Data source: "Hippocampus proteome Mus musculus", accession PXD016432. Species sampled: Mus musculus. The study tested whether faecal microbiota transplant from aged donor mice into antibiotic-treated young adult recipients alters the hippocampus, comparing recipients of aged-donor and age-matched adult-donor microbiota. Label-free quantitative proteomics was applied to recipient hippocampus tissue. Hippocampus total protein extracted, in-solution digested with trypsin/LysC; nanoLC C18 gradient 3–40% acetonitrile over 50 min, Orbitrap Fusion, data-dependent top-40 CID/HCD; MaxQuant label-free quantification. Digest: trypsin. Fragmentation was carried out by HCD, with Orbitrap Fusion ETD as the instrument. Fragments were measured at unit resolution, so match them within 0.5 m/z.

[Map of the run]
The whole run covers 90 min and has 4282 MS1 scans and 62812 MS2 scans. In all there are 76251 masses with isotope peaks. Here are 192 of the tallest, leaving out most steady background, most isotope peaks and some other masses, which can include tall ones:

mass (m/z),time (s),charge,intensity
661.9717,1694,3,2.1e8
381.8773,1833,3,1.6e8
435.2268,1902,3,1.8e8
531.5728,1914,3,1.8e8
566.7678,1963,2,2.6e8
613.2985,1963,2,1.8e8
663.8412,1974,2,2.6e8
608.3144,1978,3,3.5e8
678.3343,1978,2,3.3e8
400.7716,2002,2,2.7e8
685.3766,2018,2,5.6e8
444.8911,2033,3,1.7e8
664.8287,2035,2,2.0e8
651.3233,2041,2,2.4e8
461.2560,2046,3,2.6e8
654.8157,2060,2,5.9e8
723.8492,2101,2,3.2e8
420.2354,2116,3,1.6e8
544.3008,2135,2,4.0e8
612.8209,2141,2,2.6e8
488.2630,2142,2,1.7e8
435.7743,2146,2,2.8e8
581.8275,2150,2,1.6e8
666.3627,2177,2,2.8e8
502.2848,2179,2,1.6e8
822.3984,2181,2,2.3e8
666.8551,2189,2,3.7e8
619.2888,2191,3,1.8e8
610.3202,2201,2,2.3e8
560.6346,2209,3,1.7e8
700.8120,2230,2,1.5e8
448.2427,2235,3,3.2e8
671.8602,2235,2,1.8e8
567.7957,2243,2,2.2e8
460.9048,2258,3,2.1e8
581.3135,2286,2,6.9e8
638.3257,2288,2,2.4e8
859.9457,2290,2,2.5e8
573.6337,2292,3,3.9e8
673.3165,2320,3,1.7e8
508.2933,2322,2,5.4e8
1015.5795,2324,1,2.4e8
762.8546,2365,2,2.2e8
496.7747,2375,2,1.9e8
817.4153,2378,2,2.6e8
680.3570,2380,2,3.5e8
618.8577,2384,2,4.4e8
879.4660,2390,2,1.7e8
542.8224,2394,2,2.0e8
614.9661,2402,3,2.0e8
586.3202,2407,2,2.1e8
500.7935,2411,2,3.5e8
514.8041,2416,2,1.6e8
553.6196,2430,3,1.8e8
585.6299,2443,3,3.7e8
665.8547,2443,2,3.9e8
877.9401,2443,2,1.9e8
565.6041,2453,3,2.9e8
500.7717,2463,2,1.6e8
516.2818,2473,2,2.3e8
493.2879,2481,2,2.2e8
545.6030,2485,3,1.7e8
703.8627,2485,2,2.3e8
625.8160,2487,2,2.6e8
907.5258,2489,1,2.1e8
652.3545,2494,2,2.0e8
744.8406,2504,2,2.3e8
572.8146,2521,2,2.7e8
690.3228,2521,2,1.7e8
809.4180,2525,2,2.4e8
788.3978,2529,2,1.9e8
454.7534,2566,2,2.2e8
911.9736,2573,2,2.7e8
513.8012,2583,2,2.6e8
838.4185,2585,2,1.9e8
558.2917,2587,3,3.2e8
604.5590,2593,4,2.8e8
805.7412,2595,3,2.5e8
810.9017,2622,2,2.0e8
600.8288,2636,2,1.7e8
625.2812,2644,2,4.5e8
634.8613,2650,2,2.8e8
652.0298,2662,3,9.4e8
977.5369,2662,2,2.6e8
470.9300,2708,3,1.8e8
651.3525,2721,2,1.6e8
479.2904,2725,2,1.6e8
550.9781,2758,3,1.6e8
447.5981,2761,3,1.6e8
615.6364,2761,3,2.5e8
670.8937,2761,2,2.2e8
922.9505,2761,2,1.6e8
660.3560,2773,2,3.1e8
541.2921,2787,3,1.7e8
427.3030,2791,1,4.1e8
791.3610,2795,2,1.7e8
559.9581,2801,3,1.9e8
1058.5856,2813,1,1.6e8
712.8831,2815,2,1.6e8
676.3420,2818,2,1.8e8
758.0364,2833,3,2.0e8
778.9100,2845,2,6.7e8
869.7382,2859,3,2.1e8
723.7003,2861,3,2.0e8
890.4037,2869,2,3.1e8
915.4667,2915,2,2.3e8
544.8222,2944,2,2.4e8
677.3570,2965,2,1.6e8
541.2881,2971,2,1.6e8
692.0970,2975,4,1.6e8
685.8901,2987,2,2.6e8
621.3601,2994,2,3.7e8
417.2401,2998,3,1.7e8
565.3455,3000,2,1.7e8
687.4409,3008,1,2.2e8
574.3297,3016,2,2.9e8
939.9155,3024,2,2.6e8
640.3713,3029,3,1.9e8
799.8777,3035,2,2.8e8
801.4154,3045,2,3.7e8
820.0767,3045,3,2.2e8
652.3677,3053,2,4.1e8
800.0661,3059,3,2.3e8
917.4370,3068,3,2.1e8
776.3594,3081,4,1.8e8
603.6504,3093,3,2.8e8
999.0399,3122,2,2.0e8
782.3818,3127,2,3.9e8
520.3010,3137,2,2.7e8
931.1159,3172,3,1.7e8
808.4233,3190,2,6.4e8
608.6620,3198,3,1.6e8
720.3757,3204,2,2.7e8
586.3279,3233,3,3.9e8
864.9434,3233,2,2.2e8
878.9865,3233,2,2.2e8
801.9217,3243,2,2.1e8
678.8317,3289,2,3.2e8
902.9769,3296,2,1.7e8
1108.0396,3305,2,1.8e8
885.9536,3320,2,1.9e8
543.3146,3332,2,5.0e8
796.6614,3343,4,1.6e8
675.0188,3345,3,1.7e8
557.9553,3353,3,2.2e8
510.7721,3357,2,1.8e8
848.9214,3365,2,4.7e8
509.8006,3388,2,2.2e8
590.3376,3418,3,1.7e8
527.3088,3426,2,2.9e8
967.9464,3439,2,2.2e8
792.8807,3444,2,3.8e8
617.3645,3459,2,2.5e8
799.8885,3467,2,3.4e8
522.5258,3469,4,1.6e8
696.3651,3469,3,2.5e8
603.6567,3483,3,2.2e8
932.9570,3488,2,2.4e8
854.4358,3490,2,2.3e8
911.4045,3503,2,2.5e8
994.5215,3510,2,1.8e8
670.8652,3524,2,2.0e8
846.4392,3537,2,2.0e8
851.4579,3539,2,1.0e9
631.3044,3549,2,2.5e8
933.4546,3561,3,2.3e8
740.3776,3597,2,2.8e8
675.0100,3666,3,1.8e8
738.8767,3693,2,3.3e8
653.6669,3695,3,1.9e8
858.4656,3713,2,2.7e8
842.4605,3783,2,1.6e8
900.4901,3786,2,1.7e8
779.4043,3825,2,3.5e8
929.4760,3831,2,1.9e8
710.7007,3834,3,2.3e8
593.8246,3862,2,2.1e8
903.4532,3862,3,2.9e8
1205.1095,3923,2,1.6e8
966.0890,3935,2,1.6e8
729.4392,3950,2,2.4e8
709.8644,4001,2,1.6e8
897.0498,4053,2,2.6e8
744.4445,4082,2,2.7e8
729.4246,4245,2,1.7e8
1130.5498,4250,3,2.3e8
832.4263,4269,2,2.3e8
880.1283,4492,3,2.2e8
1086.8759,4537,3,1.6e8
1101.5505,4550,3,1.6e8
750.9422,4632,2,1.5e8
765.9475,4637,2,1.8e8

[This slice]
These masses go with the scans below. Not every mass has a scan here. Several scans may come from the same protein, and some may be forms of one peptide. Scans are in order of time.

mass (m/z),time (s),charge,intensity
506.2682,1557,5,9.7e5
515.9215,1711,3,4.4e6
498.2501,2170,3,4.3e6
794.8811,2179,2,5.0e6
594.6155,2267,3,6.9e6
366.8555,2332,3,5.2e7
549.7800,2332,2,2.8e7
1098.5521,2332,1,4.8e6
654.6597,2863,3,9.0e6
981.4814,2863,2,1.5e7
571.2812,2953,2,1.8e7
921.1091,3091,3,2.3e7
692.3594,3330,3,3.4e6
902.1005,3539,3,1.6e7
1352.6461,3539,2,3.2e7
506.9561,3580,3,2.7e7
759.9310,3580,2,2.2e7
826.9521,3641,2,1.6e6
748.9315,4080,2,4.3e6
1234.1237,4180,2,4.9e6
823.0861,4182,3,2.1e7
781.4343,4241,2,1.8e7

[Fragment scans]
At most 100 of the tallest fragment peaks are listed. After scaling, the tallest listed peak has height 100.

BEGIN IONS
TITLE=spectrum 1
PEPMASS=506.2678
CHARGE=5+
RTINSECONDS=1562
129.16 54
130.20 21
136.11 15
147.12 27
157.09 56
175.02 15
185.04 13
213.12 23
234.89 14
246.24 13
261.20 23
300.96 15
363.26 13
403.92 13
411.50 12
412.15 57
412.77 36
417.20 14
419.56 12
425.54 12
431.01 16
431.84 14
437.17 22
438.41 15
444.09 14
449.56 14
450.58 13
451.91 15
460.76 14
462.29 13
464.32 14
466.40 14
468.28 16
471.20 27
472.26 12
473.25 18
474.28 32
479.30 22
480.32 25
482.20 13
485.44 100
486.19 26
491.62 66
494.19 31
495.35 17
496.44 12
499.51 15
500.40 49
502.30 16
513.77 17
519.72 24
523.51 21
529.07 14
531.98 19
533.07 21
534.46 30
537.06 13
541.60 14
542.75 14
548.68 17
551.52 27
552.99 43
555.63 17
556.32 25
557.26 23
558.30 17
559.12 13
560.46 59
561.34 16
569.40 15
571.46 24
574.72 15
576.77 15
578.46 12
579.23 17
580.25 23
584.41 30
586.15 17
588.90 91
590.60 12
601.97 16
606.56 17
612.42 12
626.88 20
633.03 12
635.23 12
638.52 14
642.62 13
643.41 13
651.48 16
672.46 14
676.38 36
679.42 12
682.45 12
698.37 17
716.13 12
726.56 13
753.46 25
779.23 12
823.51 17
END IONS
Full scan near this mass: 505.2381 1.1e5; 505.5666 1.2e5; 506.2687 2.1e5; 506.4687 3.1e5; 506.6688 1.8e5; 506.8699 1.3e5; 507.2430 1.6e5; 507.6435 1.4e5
Interpreted peaks: -
Assignment: unidentified

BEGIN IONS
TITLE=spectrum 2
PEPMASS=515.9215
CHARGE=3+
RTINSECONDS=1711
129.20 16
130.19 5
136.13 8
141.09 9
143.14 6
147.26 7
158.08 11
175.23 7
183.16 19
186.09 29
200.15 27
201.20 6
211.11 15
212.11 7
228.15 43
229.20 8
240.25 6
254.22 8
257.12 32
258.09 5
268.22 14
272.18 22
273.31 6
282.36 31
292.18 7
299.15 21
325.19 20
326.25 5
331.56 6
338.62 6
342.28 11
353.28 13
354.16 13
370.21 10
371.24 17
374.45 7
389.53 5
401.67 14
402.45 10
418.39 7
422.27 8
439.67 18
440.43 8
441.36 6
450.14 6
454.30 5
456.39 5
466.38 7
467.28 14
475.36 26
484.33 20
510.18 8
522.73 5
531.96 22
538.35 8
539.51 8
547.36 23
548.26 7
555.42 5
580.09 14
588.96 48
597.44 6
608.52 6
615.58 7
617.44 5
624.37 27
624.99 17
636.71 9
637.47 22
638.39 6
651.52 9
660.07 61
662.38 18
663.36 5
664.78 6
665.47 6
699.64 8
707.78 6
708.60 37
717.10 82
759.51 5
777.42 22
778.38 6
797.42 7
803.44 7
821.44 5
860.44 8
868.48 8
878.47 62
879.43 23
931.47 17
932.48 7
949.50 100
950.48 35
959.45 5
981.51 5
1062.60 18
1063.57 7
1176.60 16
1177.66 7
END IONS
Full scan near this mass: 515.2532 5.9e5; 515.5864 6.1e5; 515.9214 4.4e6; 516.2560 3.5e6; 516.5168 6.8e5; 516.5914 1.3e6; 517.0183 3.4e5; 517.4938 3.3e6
Interpreted peaks: y8 (949.50) | y13^2 (717.10) | y7 (878.47) | y12^2 (660.07) | y10^2 (588.96) | b2 (228.15) | y8 isotope (950.48) | a2 (200.15) | y11^2 (624.37) | y8^2 (475.36) | y7 isotope (879.43) | y4 (547.36) | y9^2 (531.96) | y6 (777.42) | b3 (299.15) | b5 (484.33) | y5 (662.38) | y9 (1062.60) | y7^2 (439.67) | y8-H2O (931.47) | y10 (1176.60) | y1-H2O (129.20) | b2-NH3 (211.11) | b5-NH3 (467.28) | b4-NH3 (353.28) | a4 (342.28) | b4 (370.21) | prec-H2O^3 (510.18) | y7-H2O (860.44) | y4 isotope (548.26) | y10 isotope (1177.66) | y1 (147.26) | y9 isotope (1063.57) | y3 (418.39) | b6 (597.44) | y6 isotope (778.38) | y5 isotope (663.36) | b10-H2O (981.51)
Assignment: INAANIATDDERDK (confidence 99%)
Protein: Sodium/potassium-transporting ATPase subunit beta-2 (Atp1b2, P14231)

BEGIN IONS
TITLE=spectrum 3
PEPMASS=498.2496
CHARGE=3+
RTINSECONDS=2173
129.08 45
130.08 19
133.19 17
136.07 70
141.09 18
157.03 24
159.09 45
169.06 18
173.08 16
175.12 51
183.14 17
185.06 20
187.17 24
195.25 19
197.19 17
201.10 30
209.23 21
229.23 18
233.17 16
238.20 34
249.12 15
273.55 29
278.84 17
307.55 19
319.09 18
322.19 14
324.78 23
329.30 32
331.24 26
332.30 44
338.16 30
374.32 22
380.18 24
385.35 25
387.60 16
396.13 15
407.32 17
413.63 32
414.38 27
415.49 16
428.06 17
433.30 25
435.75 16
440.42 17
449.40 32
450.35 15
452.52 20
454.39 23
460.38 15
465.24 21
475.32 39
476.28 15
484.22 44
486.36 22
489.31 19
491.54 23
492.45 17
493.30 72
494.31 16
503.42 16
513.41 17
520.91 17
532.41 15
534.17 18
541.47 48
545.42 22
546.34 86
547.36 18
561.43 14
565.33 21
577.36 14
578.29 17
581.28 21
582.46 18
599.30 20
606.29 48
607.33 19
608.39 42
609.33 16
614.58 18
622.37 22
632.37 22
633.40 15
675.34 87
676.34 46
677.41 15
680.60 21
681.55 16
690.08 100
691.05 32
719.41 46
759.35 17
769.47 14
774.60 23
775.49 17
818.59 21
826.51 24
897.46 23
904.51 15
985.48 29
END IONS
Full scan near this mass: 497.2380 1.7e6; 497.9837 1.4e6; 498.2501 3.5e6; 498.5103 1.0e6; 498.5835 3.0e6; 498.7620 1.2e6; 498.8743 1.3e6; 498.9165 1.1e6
Interpreted peaks: y11^2 (690.08) | y5 (675.34) | y4 (546.34) | immonium Y (136.07) | y1 (175.12) | b5 (606.29) | y5 isotope (676.34) | b6 (719.41) | y10^2 (608.39) | y3 (475.32) | y3^2 (238.20) | y2 (338.16) | b5 isotope (607.33) | y4 isotope (547.36) | b10^2 or a5 (578.29) | y3 isotope (476.28)
Assignment: [Carbamyl]-AYGRDIVEAHYR (confidence 85%)
Protein: Glutamine synthetase (Glul, P15105)

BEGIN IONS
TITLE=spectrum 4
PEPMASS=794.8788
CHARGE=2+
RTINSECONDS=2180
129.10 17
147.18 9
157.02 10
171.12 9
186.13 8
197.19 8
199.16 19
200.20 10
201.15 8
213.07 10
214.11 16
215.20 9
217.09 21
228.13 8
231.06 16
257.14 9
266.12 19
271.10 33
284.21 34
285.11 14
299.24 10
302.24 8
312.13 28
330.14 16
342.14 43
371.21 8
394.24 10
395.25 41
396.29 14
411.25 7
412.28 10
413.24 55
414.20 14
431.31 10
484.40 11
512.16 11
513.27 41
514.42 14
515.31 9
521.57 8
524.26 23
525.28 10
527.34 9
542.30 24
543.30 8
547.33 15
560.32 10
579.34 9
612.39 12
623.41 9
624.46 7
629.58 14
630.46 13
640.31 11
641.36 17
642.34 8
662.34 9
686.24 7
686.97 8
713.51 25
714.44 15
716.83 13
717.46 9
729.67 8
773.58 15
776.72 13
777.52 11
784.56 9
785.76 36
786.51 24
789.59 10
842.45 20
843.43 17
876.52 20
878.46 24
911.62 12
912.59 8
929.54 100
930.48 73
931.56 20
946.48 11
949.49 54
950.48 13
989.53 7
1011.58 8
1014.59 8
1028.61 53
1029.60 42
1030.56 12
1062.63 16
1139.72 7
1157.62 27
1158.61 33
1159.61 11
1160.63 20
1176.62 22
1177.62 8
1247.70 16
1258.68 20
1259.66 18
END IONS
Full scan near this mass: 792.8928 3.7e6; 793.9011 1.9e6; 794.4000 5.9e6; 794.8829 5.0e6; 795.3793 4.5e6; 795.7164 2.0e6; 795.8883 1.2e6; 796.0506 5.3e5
Against scan 2, the neutral mass is about 43.00 Da heavier. Shared peaks include that scan's y1, y4, y5, y7, y8, y9 and y10. Moved by the same mass: scan 2's b2 to 271.10, b3 to 342.14, b4 to 413.24, b5 to 527.34, b6 to 640.31.
Interpreted peaks: b4 (413.24) | y8 (949.49) | b3 (342.14) | b4-H2O (395.25) | prec-H2O^2 (785.76) | b2 (271.10) | y7 (878.46) | y10 (1176.62) | a1 or y1-H2O (129.10) | y9 (1062.63) | y11 (1247.70) | y4 (547.33) | b4 isotope (414.20) | y8 isotope (950.48) | a6 (612.39) | b6 (640.31) | b1 (157.02) | b6-NH3 (623.41) | y1 (147.18) | y5 (662.34) | b5 (527.34) | a10 (1014.59) | y10 isotope (1177.62)
Assignment: [Carbamyl]-INAANIATDDERDK (confidence 90%)
Protein: Sodium/potassium-transporting ATPase subunit beta-2 (Atp1b2, P14231)

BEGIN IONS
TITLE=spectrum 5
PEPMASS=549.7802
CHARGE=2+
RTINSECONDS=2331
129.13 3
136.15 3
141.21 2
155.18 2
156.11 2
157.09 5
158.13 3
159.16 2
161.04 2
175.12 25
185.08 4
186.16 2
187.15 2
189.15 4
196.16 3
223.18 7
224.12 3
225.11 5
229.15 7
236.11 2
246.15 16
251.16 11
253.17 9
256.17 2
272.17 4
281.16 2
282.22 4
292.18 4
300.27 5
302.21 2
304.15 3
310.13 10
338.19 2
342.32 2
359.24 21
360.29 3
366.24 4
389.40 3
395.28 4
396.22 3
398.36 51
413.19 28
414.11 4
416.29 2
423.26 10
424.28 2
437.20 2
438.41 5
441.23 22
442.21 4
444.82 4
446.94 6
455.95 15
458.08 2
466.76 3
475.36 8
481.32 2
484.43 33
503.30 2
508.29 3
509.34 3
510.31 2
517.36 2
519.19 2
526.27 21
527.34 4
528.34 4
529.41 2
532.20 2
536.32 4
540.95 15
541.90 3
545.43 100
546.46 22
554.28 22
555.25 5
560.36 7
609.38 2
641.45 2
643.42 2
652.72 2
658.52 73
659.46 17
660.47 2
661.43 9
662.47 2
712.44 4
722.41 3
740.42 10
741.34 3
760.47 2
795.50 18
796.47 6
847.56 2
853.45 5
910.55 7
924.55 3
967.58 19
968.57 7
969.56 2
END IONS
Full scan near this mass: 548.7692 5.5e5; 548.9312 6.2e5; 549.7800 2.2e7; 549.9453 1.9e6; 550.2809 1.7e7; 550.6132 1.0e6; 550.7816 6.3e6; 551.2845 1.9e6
Interpreted peaks: y4 (545.43) | y5 (658.52) | y6^2 (398.36) | y8^2 (484.43) | a4 (413.19) | y1 (175.12) | b5 (554.28) | b4 (441.23) | y4 isotope (546.46) | y3 (359.24) | a5 (526.27) | y8 (967.58) | y6 (795.50) | y5 isotope (659.46) | y2 (246.15) | prec-H2O^2 (540.95) | y7^2 (455.95) | b6 (740.42) | b4-H2O (423.26) | y8-H2O^2 (475.36) | y8 isotope (968.57) | y2-NH3 (229.15) | y7 (910.55) | y6 isotope (796.47) | b5 isotope (555.25) | b7 (853.45) | y4-NH3 (528.34) | b4 isotope (442.21) | b5-H2O (536.32) | b2 (189.15) | b8 (924.55) | b3 (304.15) | b6-H2O (722.41) | b6 isotope (741.34) | y3 isotope (360.29) | y3-NH3 (342.32) | a2 (161.04) | y4-NH3 isotope (529.41) | b4-H2O isotope (424.28)
Assignment: MGDHLWIAR (confidence 99%)
Protein: Glutamine synthetase (Glul, P15105)

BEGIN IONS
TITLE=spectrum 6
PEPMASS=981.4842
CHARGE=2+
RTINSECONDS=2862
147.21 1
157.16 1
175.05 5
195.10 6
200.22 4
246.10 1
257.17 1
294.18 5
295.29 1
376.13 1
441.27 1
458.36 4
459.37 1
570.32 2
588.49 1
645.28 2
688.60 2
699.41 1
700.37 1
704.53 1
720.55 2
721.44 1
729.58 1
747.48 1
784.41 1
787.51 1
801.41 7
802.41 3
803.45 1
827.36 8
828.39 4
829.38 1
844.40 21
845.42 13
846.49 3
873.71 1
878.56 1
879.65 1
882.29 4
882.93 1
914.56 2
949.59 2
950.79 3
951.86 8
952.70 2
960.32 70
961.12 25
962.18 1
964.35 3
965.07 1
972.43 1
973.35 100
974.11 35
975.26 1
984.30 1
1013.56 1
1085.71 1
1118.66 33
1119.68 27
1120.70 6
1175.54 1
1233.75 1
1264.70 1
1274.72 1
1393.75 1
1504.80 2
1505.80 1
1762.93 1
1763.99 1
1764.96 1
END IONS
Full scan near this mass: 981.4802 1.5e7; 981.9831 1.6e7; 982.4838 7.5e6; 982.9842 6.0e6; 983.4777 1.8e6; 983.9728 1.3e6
Interpreted peaks: prec-NH3^2 (973.35) | y10 (1118.66) | y10 isotope (1119.68) | b7 (844.40) | b7 isotope (845.42) | b7-NH3 (827.36) | y1 (175.05) | y16^2 (882.29) | b7-NH3 isotope (828.39) | b1 (200.22) | y4 (458.36) | y4 isotope (459.37) | b10 (1175.54) | y7 (787.51)
Assignment: [Carbamyl]-RPSANC[Carbamidomethyl]DPYAVTEAIVR (confidence 85%)
Protein: Glutamine synthetase (Glul, P15105)

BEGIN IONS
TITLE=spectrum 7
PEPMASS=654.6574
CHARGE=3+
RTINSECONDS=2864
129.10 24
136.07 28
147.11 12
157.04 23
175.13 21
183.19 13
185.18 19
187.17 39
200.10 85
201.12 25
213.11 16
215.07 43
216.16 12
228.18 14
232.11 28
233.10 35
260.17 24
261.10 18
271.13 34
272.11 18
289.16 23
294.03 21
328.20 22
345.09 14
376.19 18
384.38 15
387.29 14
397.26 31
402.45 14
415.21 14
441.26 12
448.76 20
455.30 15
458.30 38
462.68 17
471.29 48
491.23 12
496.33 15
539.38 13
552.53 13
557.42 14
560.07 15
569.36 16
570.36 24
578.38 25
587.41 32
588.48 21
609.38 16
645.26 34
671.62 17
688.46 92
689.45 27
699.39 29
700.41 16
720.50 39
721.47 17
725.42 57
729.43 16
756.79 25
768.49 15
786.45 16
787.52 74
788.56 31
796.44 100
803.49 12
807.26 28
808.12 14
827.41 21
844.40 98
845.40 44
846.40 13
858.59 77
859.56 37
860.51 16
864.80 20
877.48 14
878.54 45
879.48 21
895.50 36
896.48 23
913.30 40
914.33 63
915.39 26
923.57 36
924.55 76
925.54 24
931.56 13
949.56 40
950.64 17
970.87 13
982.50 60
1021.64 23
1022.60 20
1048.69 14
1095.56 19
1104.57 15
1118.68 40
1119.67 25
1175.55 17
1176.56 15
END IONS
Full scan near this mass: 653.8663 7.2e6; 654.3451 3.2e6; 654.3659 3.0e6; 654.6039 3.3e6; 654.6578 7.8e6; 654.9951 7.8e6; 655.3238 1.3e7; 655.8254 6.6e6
Same neutral mass as scan 6, in a different charge state and at about the same time. Recurring here: scan 6's b1, b7, b10, y1, y4, y7 and y10.
Interpreted peaks: b7 (844.40) | y6 (688.46) | b1 (200.10) | y8 (858.59) | y7 (787.52) | b8^2 (471.29) | b7 isotope (845.40) | y10 (1118.68) | y4 (458.30) | y8 isotope (859.56) | y5 (587.41) | immonium Y (136.07) | y6 isotope (689.45) | y10 isotope (1119.67) | y5-NH3 (570.36) | y9 (1021.64) | b7-NH3 (827.41) | y1 (175.13) | b10 (1175.55) | b5 (569.36) | b6 (729.43) | b10 isotope (1176.56) | b9 (1104.57) | b4 (455.30) | y10^2 (560.07) | y3 (387.29) | b4^2 (228.18)
Assignment: [Carbamyl]-RPSANC[Carbamidomethyl]DPYAVTEAIVR (confidence 85%)
Protein: Glutamine synthetase (Glul, P15105)

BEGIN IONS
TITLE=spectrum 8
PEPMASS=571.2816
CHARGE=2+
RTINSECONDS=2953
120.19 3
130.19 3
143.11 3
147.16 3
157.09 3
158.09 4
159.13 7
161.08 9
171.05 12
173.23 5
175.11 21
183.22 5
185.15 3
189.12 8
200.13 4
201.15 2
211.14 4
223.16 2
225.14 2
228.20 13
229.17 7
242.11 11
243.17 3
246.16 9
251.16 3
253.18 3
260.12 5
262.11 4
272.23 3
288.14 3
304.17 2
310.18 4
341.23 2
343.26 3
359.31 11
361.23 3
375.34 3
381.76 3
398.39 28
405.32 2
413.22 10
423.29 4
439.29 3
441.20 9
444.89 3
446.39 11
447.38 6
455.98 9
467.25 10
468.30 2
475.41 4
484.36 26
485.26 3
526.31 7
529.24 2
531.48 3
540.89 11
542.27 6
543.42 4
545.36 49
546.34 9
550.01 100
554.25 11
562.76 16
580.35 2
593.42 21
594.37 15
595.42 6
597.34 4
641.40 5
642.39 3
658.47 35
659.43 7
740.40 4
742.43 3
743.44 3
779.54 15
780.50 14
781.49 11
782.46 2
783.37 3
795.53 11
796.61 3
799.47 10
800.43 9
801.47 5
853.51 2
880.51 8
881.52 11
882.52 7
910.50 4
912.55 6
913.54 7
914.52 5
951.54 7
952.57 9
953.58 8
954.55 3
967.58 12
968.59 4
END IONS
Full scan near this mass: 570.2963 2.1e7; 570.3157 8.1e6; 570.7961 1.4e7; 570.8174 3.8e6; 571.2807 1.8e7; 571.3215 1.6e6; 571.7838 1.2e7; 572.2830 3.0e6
Relative to scan 5, this peptide measures about 43.00 Da heavier. Shared peaks include scan 5's y3, y4, y5, y6, y6^2, y7, y7^2 and y8. Shifted by that mass: scan 5's b5 to 597.34, b6 to 783.37.
Interpreted peaks: y4 (545.36) | y5 (658.47) | y6^2 (398.39) | b1 or y1 (175.11) | y2-H2O (228.20) | y8 (967.58) | y6 (795.53) | y3 (359.31) | y7^2 (455.98) | y4 isotope (546.34) | y2 (246.16) | y5 isotope (659.43) | immonium W (159.13) | y5-NH3 (641.40) | y8 isotope (968.59) | b5 (597.34) | y7 (910.50) | a1 (147.16) | y6 isotope (796.61) | b6 (783.37)
Assignment: [Carbamyl]-MGDHLWIAR (confidence 85%)
Protein: Glutamine synthetase (Glul, P15105)

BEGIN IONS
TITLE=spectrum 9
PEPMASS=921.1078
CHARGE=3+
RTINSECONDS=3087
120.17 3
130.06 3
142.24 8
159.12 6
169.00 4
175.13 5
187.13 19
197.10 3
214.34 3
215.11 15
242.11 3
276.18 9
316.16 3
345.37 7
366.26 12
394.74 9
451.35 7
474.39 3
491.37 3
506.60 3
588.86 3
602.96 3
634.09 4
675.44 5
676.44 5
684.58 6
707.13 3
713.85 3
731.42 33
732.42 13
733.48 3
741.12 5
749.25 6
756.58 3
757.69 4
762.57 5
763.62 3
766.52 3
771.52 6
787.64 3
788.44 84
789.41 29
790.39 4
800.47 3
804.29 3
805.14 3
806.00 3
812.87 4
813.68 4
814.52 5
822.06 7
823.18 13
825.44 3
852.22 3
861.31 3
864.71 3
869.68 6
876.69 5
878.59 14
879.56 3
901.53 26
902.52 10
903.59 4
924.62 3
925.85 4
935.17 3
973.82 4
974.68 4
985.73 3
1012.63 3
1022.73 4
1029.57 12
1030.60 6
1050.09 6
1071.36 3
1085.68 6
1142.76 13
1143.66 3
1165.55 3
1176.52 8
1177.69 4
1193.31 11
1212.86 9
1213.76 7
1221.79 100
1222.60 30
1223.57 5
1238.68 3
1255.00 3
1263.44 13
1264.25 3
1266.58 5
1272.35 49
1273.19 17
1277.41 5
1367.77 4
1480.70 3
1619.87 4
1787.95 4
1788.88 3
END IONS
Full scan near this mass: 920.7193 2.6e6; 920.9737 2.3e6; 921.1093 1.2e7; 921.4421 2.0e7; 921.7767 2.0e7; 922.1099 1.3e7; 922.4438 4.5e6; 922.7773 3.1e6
Interpreted peaks: y7 (788.44) | y6 (731.42) | y7 isotope (789.41) | y8 (901.53) | a2 or b4^2 (187.13) | b2 (215.11) | b11 (1142.76) | y6 isotope (732.42) | y6^2 (366.26) | y9 (1029.57) | y8 isotope (902.52) | y7^2 (394.74) | y3 (345.37) | y8^2 (451.35) | y9 isotope (1030.60) | immonium W (159.12) | y1 (175.13) | y15 (1787.95) | y13 (1619.87) | b11 isotope (1143.66) | immonium F (120.17) | y10^2 (588.86) | y4 (474.39) | b8-H2O (825.44) | y15 isotope (1788.88)
Assignment: ITGTNAE[Carbamidomethyl]VMPAQWEFQIGPC[Carbamidomethyl]EGIR (confidence 30%); alternatively ITGTNAEVM[Carbamidomethyl]PAQWEFQIGPC[Carbamidomethyl]EGIR (confidence 25%); alternatively [Carbamidomethyl]-ITGTNAEVMPAQWEFQIGPC[Carbamidomethyl]EGIR (confidence 10%)
The peaks do not settle the modification site.
Protein: Glutamine synthetase (Glul, P15105), if the peptide is right

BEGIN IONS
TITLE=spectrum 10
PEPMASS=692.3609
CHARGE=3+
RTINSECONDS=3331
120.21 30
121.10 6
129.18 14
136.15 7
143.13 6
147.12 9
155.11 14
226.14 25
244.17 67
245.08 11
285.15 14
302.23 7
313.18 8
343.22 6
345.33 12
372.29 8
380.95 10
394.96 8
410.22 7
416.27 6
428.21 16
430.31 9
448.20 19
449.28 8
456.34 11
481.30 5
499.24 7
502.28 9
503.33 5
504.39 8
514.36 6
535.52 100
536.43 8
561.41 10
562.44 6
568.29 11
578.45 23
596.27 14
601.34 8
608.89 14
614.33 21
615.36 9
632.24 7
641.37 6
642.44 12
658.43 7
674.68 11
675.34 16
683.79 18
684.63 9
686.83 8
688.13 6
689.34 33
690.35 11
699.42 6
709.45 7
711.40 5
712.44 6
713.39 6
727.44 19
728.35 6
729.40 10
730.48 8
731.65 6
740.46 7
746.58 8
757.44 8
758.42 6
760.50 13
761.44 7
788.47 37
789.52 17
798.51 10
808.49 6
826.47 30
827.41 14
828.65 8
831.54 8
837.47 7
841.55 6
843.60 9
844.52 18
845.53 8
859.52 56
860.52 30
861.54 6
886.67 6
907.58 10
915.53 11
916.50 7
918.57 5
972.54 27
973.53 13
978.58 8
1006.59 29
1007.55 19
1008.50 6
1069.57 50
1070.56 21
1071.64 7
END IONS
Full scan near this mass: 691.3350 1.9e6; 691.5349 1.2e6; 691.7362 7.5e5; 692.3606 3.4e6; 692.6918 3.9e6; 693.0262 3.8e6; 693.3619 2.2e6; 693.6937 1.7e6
Interpreted peaks: y11^2 (535.52) | y2 (244.17) | b7 (859.52) | y11 (1069.57) | b6 (788.47) | b5 (689.34) | immonium F (120.21) | b7 isotope (860.52) | y8-H2O (826.47) | b8 (1006.59) | y10 (972.54) | y2-H2O (226.14) | y11 isotope (1070.56) | b3 (448.20) | b8 isotope (1007.55) | y8 (844.52) | b6 isotope (789.52) | y12^2 (608.89) | b2 (285.15) | y1-H2O (129.18) | y10 isotope (973.53) | y6 (642.44) | b5^2 (345.33) | b5 isotope (690.35) | y9 (915.53) | y4 (456.34) | b4 (561.41) | b17-H2O^2 (907.58) | y1 (147.12) | b7^2 or b3-H2O (430.31) | a8 (978.58) | b6^2 (394.96) | y7 (757.44) | y8 isotope (845.53) | immonium Y (136.15) | b7-H2O (841.55) | y3 (343.22) | b2^2 (143.13)
Assignment: FHYLQVAFPGASDADLVPK (confidence 99%)
Protein: ArfGAP with dual PH domains 1 (Adap1, E9PY16)

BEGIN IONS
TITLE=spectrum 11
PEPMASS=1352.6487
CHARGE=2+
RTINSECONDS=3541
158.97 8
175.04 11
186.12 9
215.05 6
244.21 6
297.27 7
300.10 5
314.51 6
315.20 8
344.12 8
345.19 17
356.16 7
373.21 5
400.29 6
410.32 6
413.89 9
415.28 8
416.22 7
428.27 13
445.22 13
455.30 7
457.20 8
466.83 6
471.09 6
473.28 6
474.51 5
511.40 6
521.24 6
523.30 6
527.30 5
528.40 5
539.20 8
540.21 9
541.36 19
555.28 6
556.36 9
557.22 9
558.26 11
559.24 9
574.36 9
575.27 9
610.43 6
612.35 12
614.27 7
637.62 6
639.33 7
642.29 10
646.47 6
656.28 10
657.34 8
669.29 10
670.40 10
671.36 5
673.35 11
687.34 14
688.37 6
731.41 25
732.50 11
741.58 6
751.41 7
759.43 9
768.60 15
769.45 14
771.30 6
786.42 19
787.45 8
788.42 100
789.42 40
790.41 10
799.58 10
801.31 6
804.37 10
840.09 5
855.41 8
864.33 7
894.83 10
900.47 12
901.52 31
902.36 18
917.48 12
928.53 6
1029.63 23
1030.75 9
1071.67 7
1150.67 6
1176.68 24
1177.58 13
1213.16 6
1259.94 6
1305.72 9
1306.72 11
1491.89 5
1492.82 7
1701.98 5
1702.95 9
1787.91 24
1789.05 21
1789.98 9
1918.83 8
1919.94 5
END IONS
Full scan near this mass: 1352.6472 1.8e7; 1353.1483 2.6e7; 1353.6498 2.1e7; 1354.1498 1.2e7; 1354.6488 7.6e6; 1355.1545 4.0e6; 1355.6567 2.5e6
Interpreted peaks: y7 (788.42) | y7 isotope (789.42) | y8 (901.52) | y6 (731.41) | y10 (1176.68) | y15 (1787.91) | y9 (1029.63) | y15 isotope (1789.05) | b6-NH3 (541.36) | b8 (786.42) | y8 isotope (902.36) | y3 (345.19) | b7 (687.34) | y10 isotope (1177.58) | b9-NH3 (900.47) | b9 (917.48) | b6 (558.26) | y6 isotope (732.50) | y1 (175.04) | b7-NH3 (670.40) | b7-H2O (669.29) | b6-H2O (540.21) | y11 (1305.72) | y9 isotope (1030.75) | b8 isotope (787.45) | y4-NH3 (457.20) | y16 (1918.83) | y7-NH3 (771.30) | b2 (215.05) | a3 (244.21) | b7 isotope (688.37) | b7-NH3 isotope (671.36) | y16 isotope (1919.94) | y12 (1491.89) | b4 (373.21)
Assignment: ITGTNAEVMPAQWEFQIGPC[Carbamidomethyl]EGIR (confidence 99%)
Protein: Glutamine synthetase (Glul, P15105)

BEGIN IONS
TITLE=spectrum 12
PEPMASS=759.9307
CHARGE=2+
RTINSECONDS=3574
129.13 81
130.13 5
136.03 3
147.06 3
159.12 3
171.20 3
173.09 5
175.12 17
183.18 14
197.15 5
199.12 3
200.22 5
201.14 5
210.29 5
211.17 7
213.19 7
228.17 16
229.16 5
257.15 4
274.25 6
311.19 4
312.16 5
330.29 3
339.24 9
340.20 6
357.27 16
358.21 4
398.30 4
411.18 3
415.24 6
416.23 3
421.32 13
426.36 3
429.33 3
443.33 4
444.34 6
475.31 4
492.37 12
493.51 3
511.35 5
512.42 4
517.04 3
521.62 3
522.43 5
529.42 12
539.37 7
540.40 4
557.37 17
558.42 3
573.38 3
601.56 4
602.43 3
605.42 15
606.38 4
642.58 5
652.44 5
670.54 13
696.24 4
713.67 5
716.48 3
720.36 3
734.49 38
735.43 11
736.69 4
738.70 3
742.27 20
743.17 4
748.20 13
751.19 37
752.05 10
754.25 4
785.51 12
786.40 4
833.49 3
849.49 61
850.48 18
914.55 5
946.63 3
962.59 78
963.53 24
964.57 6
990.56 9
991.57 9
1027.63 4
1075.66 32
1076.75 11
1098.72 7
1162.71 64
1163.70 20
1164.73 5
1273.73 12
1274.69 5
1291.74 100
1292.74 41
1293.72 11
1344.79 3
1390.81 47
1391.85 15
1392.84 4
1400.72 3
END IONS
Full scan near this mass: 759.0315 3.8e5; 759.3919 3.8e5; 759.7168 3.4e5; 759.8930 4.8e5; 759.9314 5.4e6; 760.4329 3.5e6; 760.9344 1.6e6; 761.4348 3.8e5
Interpreted peaks: y11 (1291.74) | y8 (962.59) | y10 (1162.71) | y7 (849.49) | y12 (1390.81) | y11 isotope (1292.74) | y6 (734.49) | prec-H2O^2 (751.19) | y9 (1075.66) | y8 isotope (963.53) | y10 isotope (1163.70) | y7 isotope (850.48) | y1 (175.12) | b5 (557.37) | b3 (357.27) | b2 (228.17) | y5 (605.42) | y12 isotope (1391.85) | b6 (670.54) | y3 (421.32) | y4 (492.37) | y11-H2O (1273.73) | b7 (785.51) | a5 (529.42) | y9 isotope (1076.75) | y6 isotope (735.43) | b3-H2O (339.24) | b2-NH3 (211.17) | b5-H2O (539.37) | b10 (1098.72) | y2 (274.25) | b4 (444.34) | a2 (200.22) | b8 (914.55) | b2-H2O (210.29) | b6-H2O (652.44) | y5 isotope (606.38) | b9 (1027.63) | b3 isotope (358.21) | y4-NH3 (475.31) | y2-NH3 (257.15) | b7 isotope (786.40) | b12 (1344.79) | b5 isotope (558.42) | b4-H2O (426.36) | y4 isotope (493.51) | y6-H2O (716.48)
Assignment: KVESLLDELAFVR (confidence 99%)
Protein: Alpha-internexin (Ina, P46660)

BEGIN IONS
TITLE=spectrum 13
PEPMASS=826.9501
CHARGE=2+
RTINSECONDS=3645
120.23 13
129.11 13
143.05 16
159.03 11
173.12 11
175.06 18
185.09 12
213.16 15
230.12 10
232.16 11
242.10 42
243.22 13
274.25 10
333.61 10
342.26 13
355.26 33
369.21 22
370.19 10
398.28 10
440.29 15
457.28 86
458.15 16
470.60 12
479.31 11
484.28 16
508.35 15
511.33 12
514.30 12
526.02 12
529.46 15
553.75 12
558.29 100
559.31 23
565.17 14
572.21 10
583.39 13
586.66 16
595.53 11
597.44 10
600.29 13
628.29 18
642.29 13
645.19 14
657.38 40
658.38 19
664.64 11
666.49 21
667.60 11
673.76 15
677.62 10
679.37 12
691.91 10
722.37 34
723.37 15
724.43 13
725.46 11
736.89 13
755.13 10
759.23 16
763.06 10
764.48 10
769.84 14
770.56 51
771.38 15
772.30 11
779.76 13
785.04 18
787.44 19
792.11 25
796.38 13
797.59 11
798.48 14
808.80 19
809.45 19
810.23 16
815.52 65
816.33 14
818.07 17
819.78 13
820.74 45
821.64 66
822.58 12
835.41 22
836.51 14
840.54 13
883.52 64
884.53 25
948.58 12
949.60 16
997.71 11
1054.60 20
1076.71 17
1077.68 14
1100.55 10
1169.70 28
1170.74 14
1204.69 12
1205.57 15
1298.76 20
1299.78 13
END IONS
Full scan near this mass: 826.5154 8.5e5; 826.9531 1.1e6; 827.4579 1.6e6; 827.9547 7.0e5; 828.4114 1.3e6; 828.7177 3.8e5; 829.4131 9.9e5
Interpreted peaks: y6 (558.29) | y5 (457.28) | y9 (883.52) | y8 (770.56) | b2 (242.10) | y7 (657.38) | b3 (355.26) | y12 (1169.70) | y9 isotope (884.53) | y6 isotope (559.31) | y11 (1054.60) | y13 (1298.76) | y7 isotope (658.38) | y1 (175.06) | a6 (628.29) | prec-H2O^2 (818.07) | y5 isotope (458.15) | b4 (484.28) | b1 (143.05) | y8 isotope (771.38) | y5-NH3 (440.29) | y12 isotope (1170.74) | y13 isotope (1299.78) | y2 (232.16) | y10 (997.71)
Assignment: [Carbamyl]-VVLEDGNLLVTPGAGR (confidence 90%)
Protein: Dihydropyrimidinase-related protein 4 (Dpysl4, O35098)

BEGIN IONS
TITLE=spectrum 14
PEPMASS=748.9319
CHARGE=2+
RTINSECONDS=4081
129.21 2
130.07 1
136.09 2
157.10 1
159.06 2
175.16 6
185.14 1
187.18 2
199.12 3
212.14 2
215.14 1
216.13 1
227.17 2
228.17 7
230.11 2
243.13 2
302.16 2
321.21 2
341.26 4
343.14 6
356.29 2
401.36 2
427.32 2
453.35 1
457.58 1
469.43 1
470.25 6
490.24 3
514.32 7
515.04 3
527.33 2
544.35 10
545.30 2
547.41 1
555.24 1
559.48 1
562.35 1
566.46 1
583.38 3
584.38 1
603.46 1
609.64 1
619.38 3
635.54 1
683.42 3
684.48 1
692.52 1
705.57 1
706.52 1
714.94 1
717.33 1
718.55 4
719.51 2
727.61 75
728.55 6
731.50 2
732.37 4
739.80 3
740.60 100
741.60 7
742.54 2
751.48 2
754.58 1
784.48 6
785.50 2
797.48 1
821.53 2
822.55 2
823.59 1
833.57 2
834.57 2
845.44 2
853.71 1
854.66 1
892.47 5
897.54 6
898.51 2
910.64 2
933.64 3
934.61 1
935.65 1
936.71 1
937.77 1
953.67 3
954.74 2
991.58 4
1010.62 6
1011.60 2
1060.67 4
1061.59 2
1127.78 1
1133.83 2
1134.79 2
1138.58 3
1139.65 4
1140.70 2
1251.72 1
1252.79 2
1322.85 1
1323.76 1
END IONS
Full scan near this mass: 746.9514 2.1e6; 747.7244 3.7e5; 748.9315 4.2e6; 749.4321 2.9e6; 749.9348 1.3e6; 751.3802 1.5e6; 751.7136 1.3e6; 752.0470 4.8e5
Interpreted peaks: y5 (544.35) | b2 (228.17) | y9^2 (514.32) | y1 (175.16) | y7-NH3 (784.48) | b4 (470.25) | y9-NH3 (1010.62) | y8-NH3 (897.54) | b3 (341.26) | y10-NH3 (1139.65) | y10-H2O (1138.58) | b8 (953.67) | b5 (583.38) | y6-NH3 (683.42) | y5-NH3 (527.33) | y10-NH3 isotope (1140.70) | y8-NH3 isotope (898.51) | y7-NH3 isotope (785.50) | y11-NH3 (1252.79) | y5 isotope (545.30) | b8 isotope (954.74) | y9-NH3 isotope (1011.60) | y6-NH3 isotope (684.48) | b5 isotope (584.38)
Assignment: [Carbamyl]-ALLELLTRPGNTR (confidence 80%)
Protein: ArfGAP with dual PH domains 1 (Adap1, E9PY16), if the peptide is right

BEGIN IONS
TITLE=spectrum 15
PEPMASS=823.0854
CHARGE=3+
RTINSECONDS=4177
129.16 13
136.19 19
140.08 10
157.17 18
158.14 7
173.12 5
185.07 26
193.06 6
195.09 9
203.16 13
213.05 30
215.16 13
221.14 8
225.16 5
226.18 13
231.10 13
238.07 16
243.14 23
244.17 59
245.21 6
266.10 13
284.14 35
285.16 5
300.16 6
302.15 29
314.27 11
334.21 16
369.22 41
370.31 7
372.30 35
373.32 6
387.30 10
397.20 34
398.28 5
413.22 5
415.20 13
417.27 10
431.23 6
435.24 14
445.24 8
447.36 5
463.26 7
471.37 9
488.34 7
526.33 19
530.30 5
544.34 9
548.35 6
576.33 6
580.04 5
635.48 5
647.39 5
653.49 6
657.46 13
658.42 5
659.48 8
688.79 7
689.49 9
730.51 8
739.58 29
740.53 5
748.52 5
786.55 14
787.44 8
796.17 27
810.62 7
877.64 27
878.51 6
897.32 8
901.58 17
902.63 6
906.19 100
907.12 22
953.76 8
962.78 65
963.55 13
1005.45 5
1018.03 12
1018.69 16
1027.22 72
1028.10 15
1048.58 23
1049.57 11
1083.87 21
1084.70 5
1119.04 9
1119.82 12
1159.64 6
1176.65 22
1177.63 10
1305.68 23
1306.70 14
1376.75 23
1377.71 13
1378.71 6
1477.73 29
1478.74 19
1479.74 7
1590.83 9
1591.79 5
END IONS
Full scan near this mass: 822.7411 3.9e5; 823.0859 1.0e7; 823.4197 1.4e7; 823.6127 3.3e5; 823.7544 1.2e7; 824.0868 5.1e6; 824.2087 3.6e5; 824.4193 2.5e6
Interpreted peaks: y15^2 or b16^2 (906.19) | y17^2 (1027.22) | y16^2 (962.78) | y2 (244.17) | y3 (372.30) | b3-H2O (284.14) | b4-H2O (397.20) | b2-H2O (213.05) | b3 (302.15) | y12^2 (739.58) | y12 (1477.73) | y14^2 (877.64) | y13^2 (796.17) | y11 (1376.75) | y10 (1305.68) | y8 (1048.58) | y9 (1176.65) | y18^2 (1083.87) | y12 isotope (1478.74) | immonium Y (136.19) | b5-H2O (526.33) | y7 (901.58) | y6 (786.55) | y10 isotope (1306.70) | y5 (657.46) | b2 (231.10) | y2-H2O (226.18) | a2 (203.16) | y1-H2O (129.16) | b4 (415.20) | y11 isotope (1377.71) | y17-H2O^2 (1018.03) | y8 isotope (1049.57) | a4 (387.30) | y9 isotope (1177.63) | y19^2 (1119.04) | y13 (1590.83) | y4 (471.37) | b5 (544.34) | y6 isotope (787.44) | y12-H2O^2 (730.51) | y11^2 (688.79) | y7 isotope (902.63) | y3 isotope (373.32) | y9-NH3 (1159.64) | y10^2 (653.49) | b4-H2O isotope (398.28) | y5 isotope (658.42) | y13 isotope (1591.79)
Assignment: ETAIELGYLTAEQFDEWVKPK (confidence 99%)
Protein: Fumarate hydratase, mitochondrial (Fh, P97807)

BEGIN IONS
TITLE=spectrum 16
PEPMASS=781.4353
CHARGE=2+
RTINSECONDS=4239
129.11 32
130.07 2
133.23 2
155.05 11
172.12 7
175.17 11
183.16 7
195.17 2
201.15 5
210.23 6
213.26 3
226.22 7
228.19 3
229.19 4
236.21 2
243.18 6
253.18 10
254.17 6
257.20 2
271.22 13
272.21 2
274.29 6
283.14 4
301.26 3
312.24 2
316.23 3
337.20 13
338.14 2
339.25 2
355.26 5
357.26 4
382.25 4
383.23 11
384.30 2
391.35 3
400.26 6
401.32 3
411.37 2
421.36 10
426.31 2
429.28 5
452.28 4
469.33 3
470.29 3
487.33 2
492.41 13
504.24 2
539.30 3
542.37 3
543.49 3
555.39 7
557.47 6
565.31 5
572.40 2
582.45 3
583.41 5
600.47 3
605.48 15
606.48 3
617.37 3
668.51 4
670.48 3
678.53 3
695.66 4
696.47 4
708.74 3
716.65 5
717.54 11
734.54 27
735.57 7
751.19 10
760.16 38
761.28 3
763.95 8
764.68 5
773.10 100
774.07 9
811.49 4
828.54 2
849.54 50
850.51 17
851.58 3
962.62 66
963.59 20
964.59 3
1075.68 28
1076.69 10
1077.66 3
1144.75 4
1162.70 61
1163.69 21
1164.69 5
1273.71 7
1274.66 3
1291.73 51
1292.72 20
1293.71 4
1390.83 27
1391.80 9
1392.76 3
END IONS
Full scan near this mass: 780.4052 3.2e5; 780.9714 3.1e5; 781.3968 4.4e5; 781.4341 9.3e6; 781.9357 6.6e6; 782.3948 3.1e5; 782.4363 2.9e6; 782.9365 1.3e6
Relative to scan 12, the neutral mass is about 43.01 Da heavier. Recurring here: scan 12's y5, y6, y7, y8, y9, y10, y11 and y12. Shifted by that mass: scan 12's b2 to 271.22, b3 to 400.26, b4 to 487.33, b5 to 600.47, b7 to 828.54.
Interpreted peaks: y8 (962.62) | y10 (1162.70) | y11 (1291.73) | y7 (849.54) | y9 (1075.68) | y12 (1390.83) | y6 (734.54) | y10 isotope (1163.69) | y11 isotope (1292.72) | y8 isotope (963.59) | y7 isotope (850.51) | y5 (605.48) | b2 (271.22) | y4 (492.41) | b3-NH3 (383.23) | y1 (175.17) | y6-NH3 (717.54) | y9 isotope (1076.69) | y3 (421.36) | b2-H2O (253.18) | y12 isotope (1391.80) | y11-H2O (1273.71) | y6 isotope (735.57) | b1 (172.12) | b3 (400.26) | a2 (243.18) | y2 (274.29) | b5-NH3 (583.41) | b6-NH3 (696.47) | y10-H2O (1144.75) | b3-H2O (382.25) | b7-NH3 (811.49) | b5 (600.47) | b4-NH3 (470.29) | y5 isotope (606.48) | b5-H2O (582.45) | b4-H2O (469.33) | b3-NH3 isotope (384.30) | b7 (828.54) | b4 (487.33) | a5 (572.40) | y2-NH3 (257.20)
Assignment: [Carbamyl]-KVESLLDELAFVR (confidence 80%); alternatively K[Carbamyl]VESLLDELAFVR (confidence 10%)
The peaks do not settle the modification site.
Protein: Alpha-internexin (Ina, P46660)

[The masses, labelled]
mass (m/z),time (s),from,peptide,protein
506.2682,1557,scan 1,unassigned,-
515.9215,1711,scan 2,INAANIATDDERDK,Atp1b2
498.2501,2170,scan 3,[Carbamyl]-AYGRDIVEAHYR,Glul
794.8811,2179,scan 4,[Carbamyl]-INAANIATDDERDK,Atp1b2
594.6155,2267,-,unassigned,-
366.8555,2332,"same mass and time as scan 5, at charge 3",MGDHLWIAR,Glul
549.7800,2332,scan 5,MGDHLWIAR,Glul
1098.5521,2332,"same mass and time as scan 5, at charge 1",MGDHLWIAR,Glul
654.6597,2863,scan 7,[Carbamyl]-RPSANC[Carbamidomethyl]DPYAVTEAIVR,Glul
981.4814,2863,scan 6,[Carbamyl]-RPSANC[Carbamidomethyl]DPYAVTEAIVR,Glul
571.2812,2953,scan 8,[Carbamyl]-MGDHLWIAR,Glul
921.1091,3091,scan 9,ITGTNAE[Carbamidomethyl]VMPAQWEFQIGPC[Carbamidomethyl]EGIR (only a guess),"Glul, if the peptide is right"
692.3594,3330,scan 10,FHYLQVAFPGASDADLVPK,Adap1
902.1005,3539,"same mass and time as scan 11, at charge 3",ITGTNAEVMPAQWEFQIGPC[Carbamidomethyl]EGIR,Glul
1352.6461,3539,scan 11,ITGTNAEVMPAQWEFQIGPC[Carbamidomethyl]EGIR,Glul
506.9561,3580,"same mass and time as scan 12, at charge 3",KVESLLDELAFVR,Ina
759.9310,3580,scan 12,KVESLLDELAFVR,Ina
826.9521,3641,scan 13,[Carbamyl]-VVLEDGNLLVTPGAGR,Dpysl4
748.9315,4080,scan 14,[Carbamyl]-ALLELLTRPGNTR (uncertain),"Adap1, if the peptide is right"
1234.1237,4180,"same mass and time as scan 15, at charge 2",ETAIELGYLTAEQFDEWVKPK,Fh
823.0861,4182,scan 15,ETAIELGYLTAEQFDEWVKPK,Fh
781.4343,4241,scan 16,[Carbamyl]-KVESLLDELAFVR (site uncertain),Ina

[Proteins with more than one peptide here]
- Scans 3, 5, 6, 7, 8 and 11: 4 peptides of Glutamine synthetase (Glul, P15105). These scans cover residues 170-181, 190-222 and 341-357 of its 373 residues. Scan 9 may belong here too.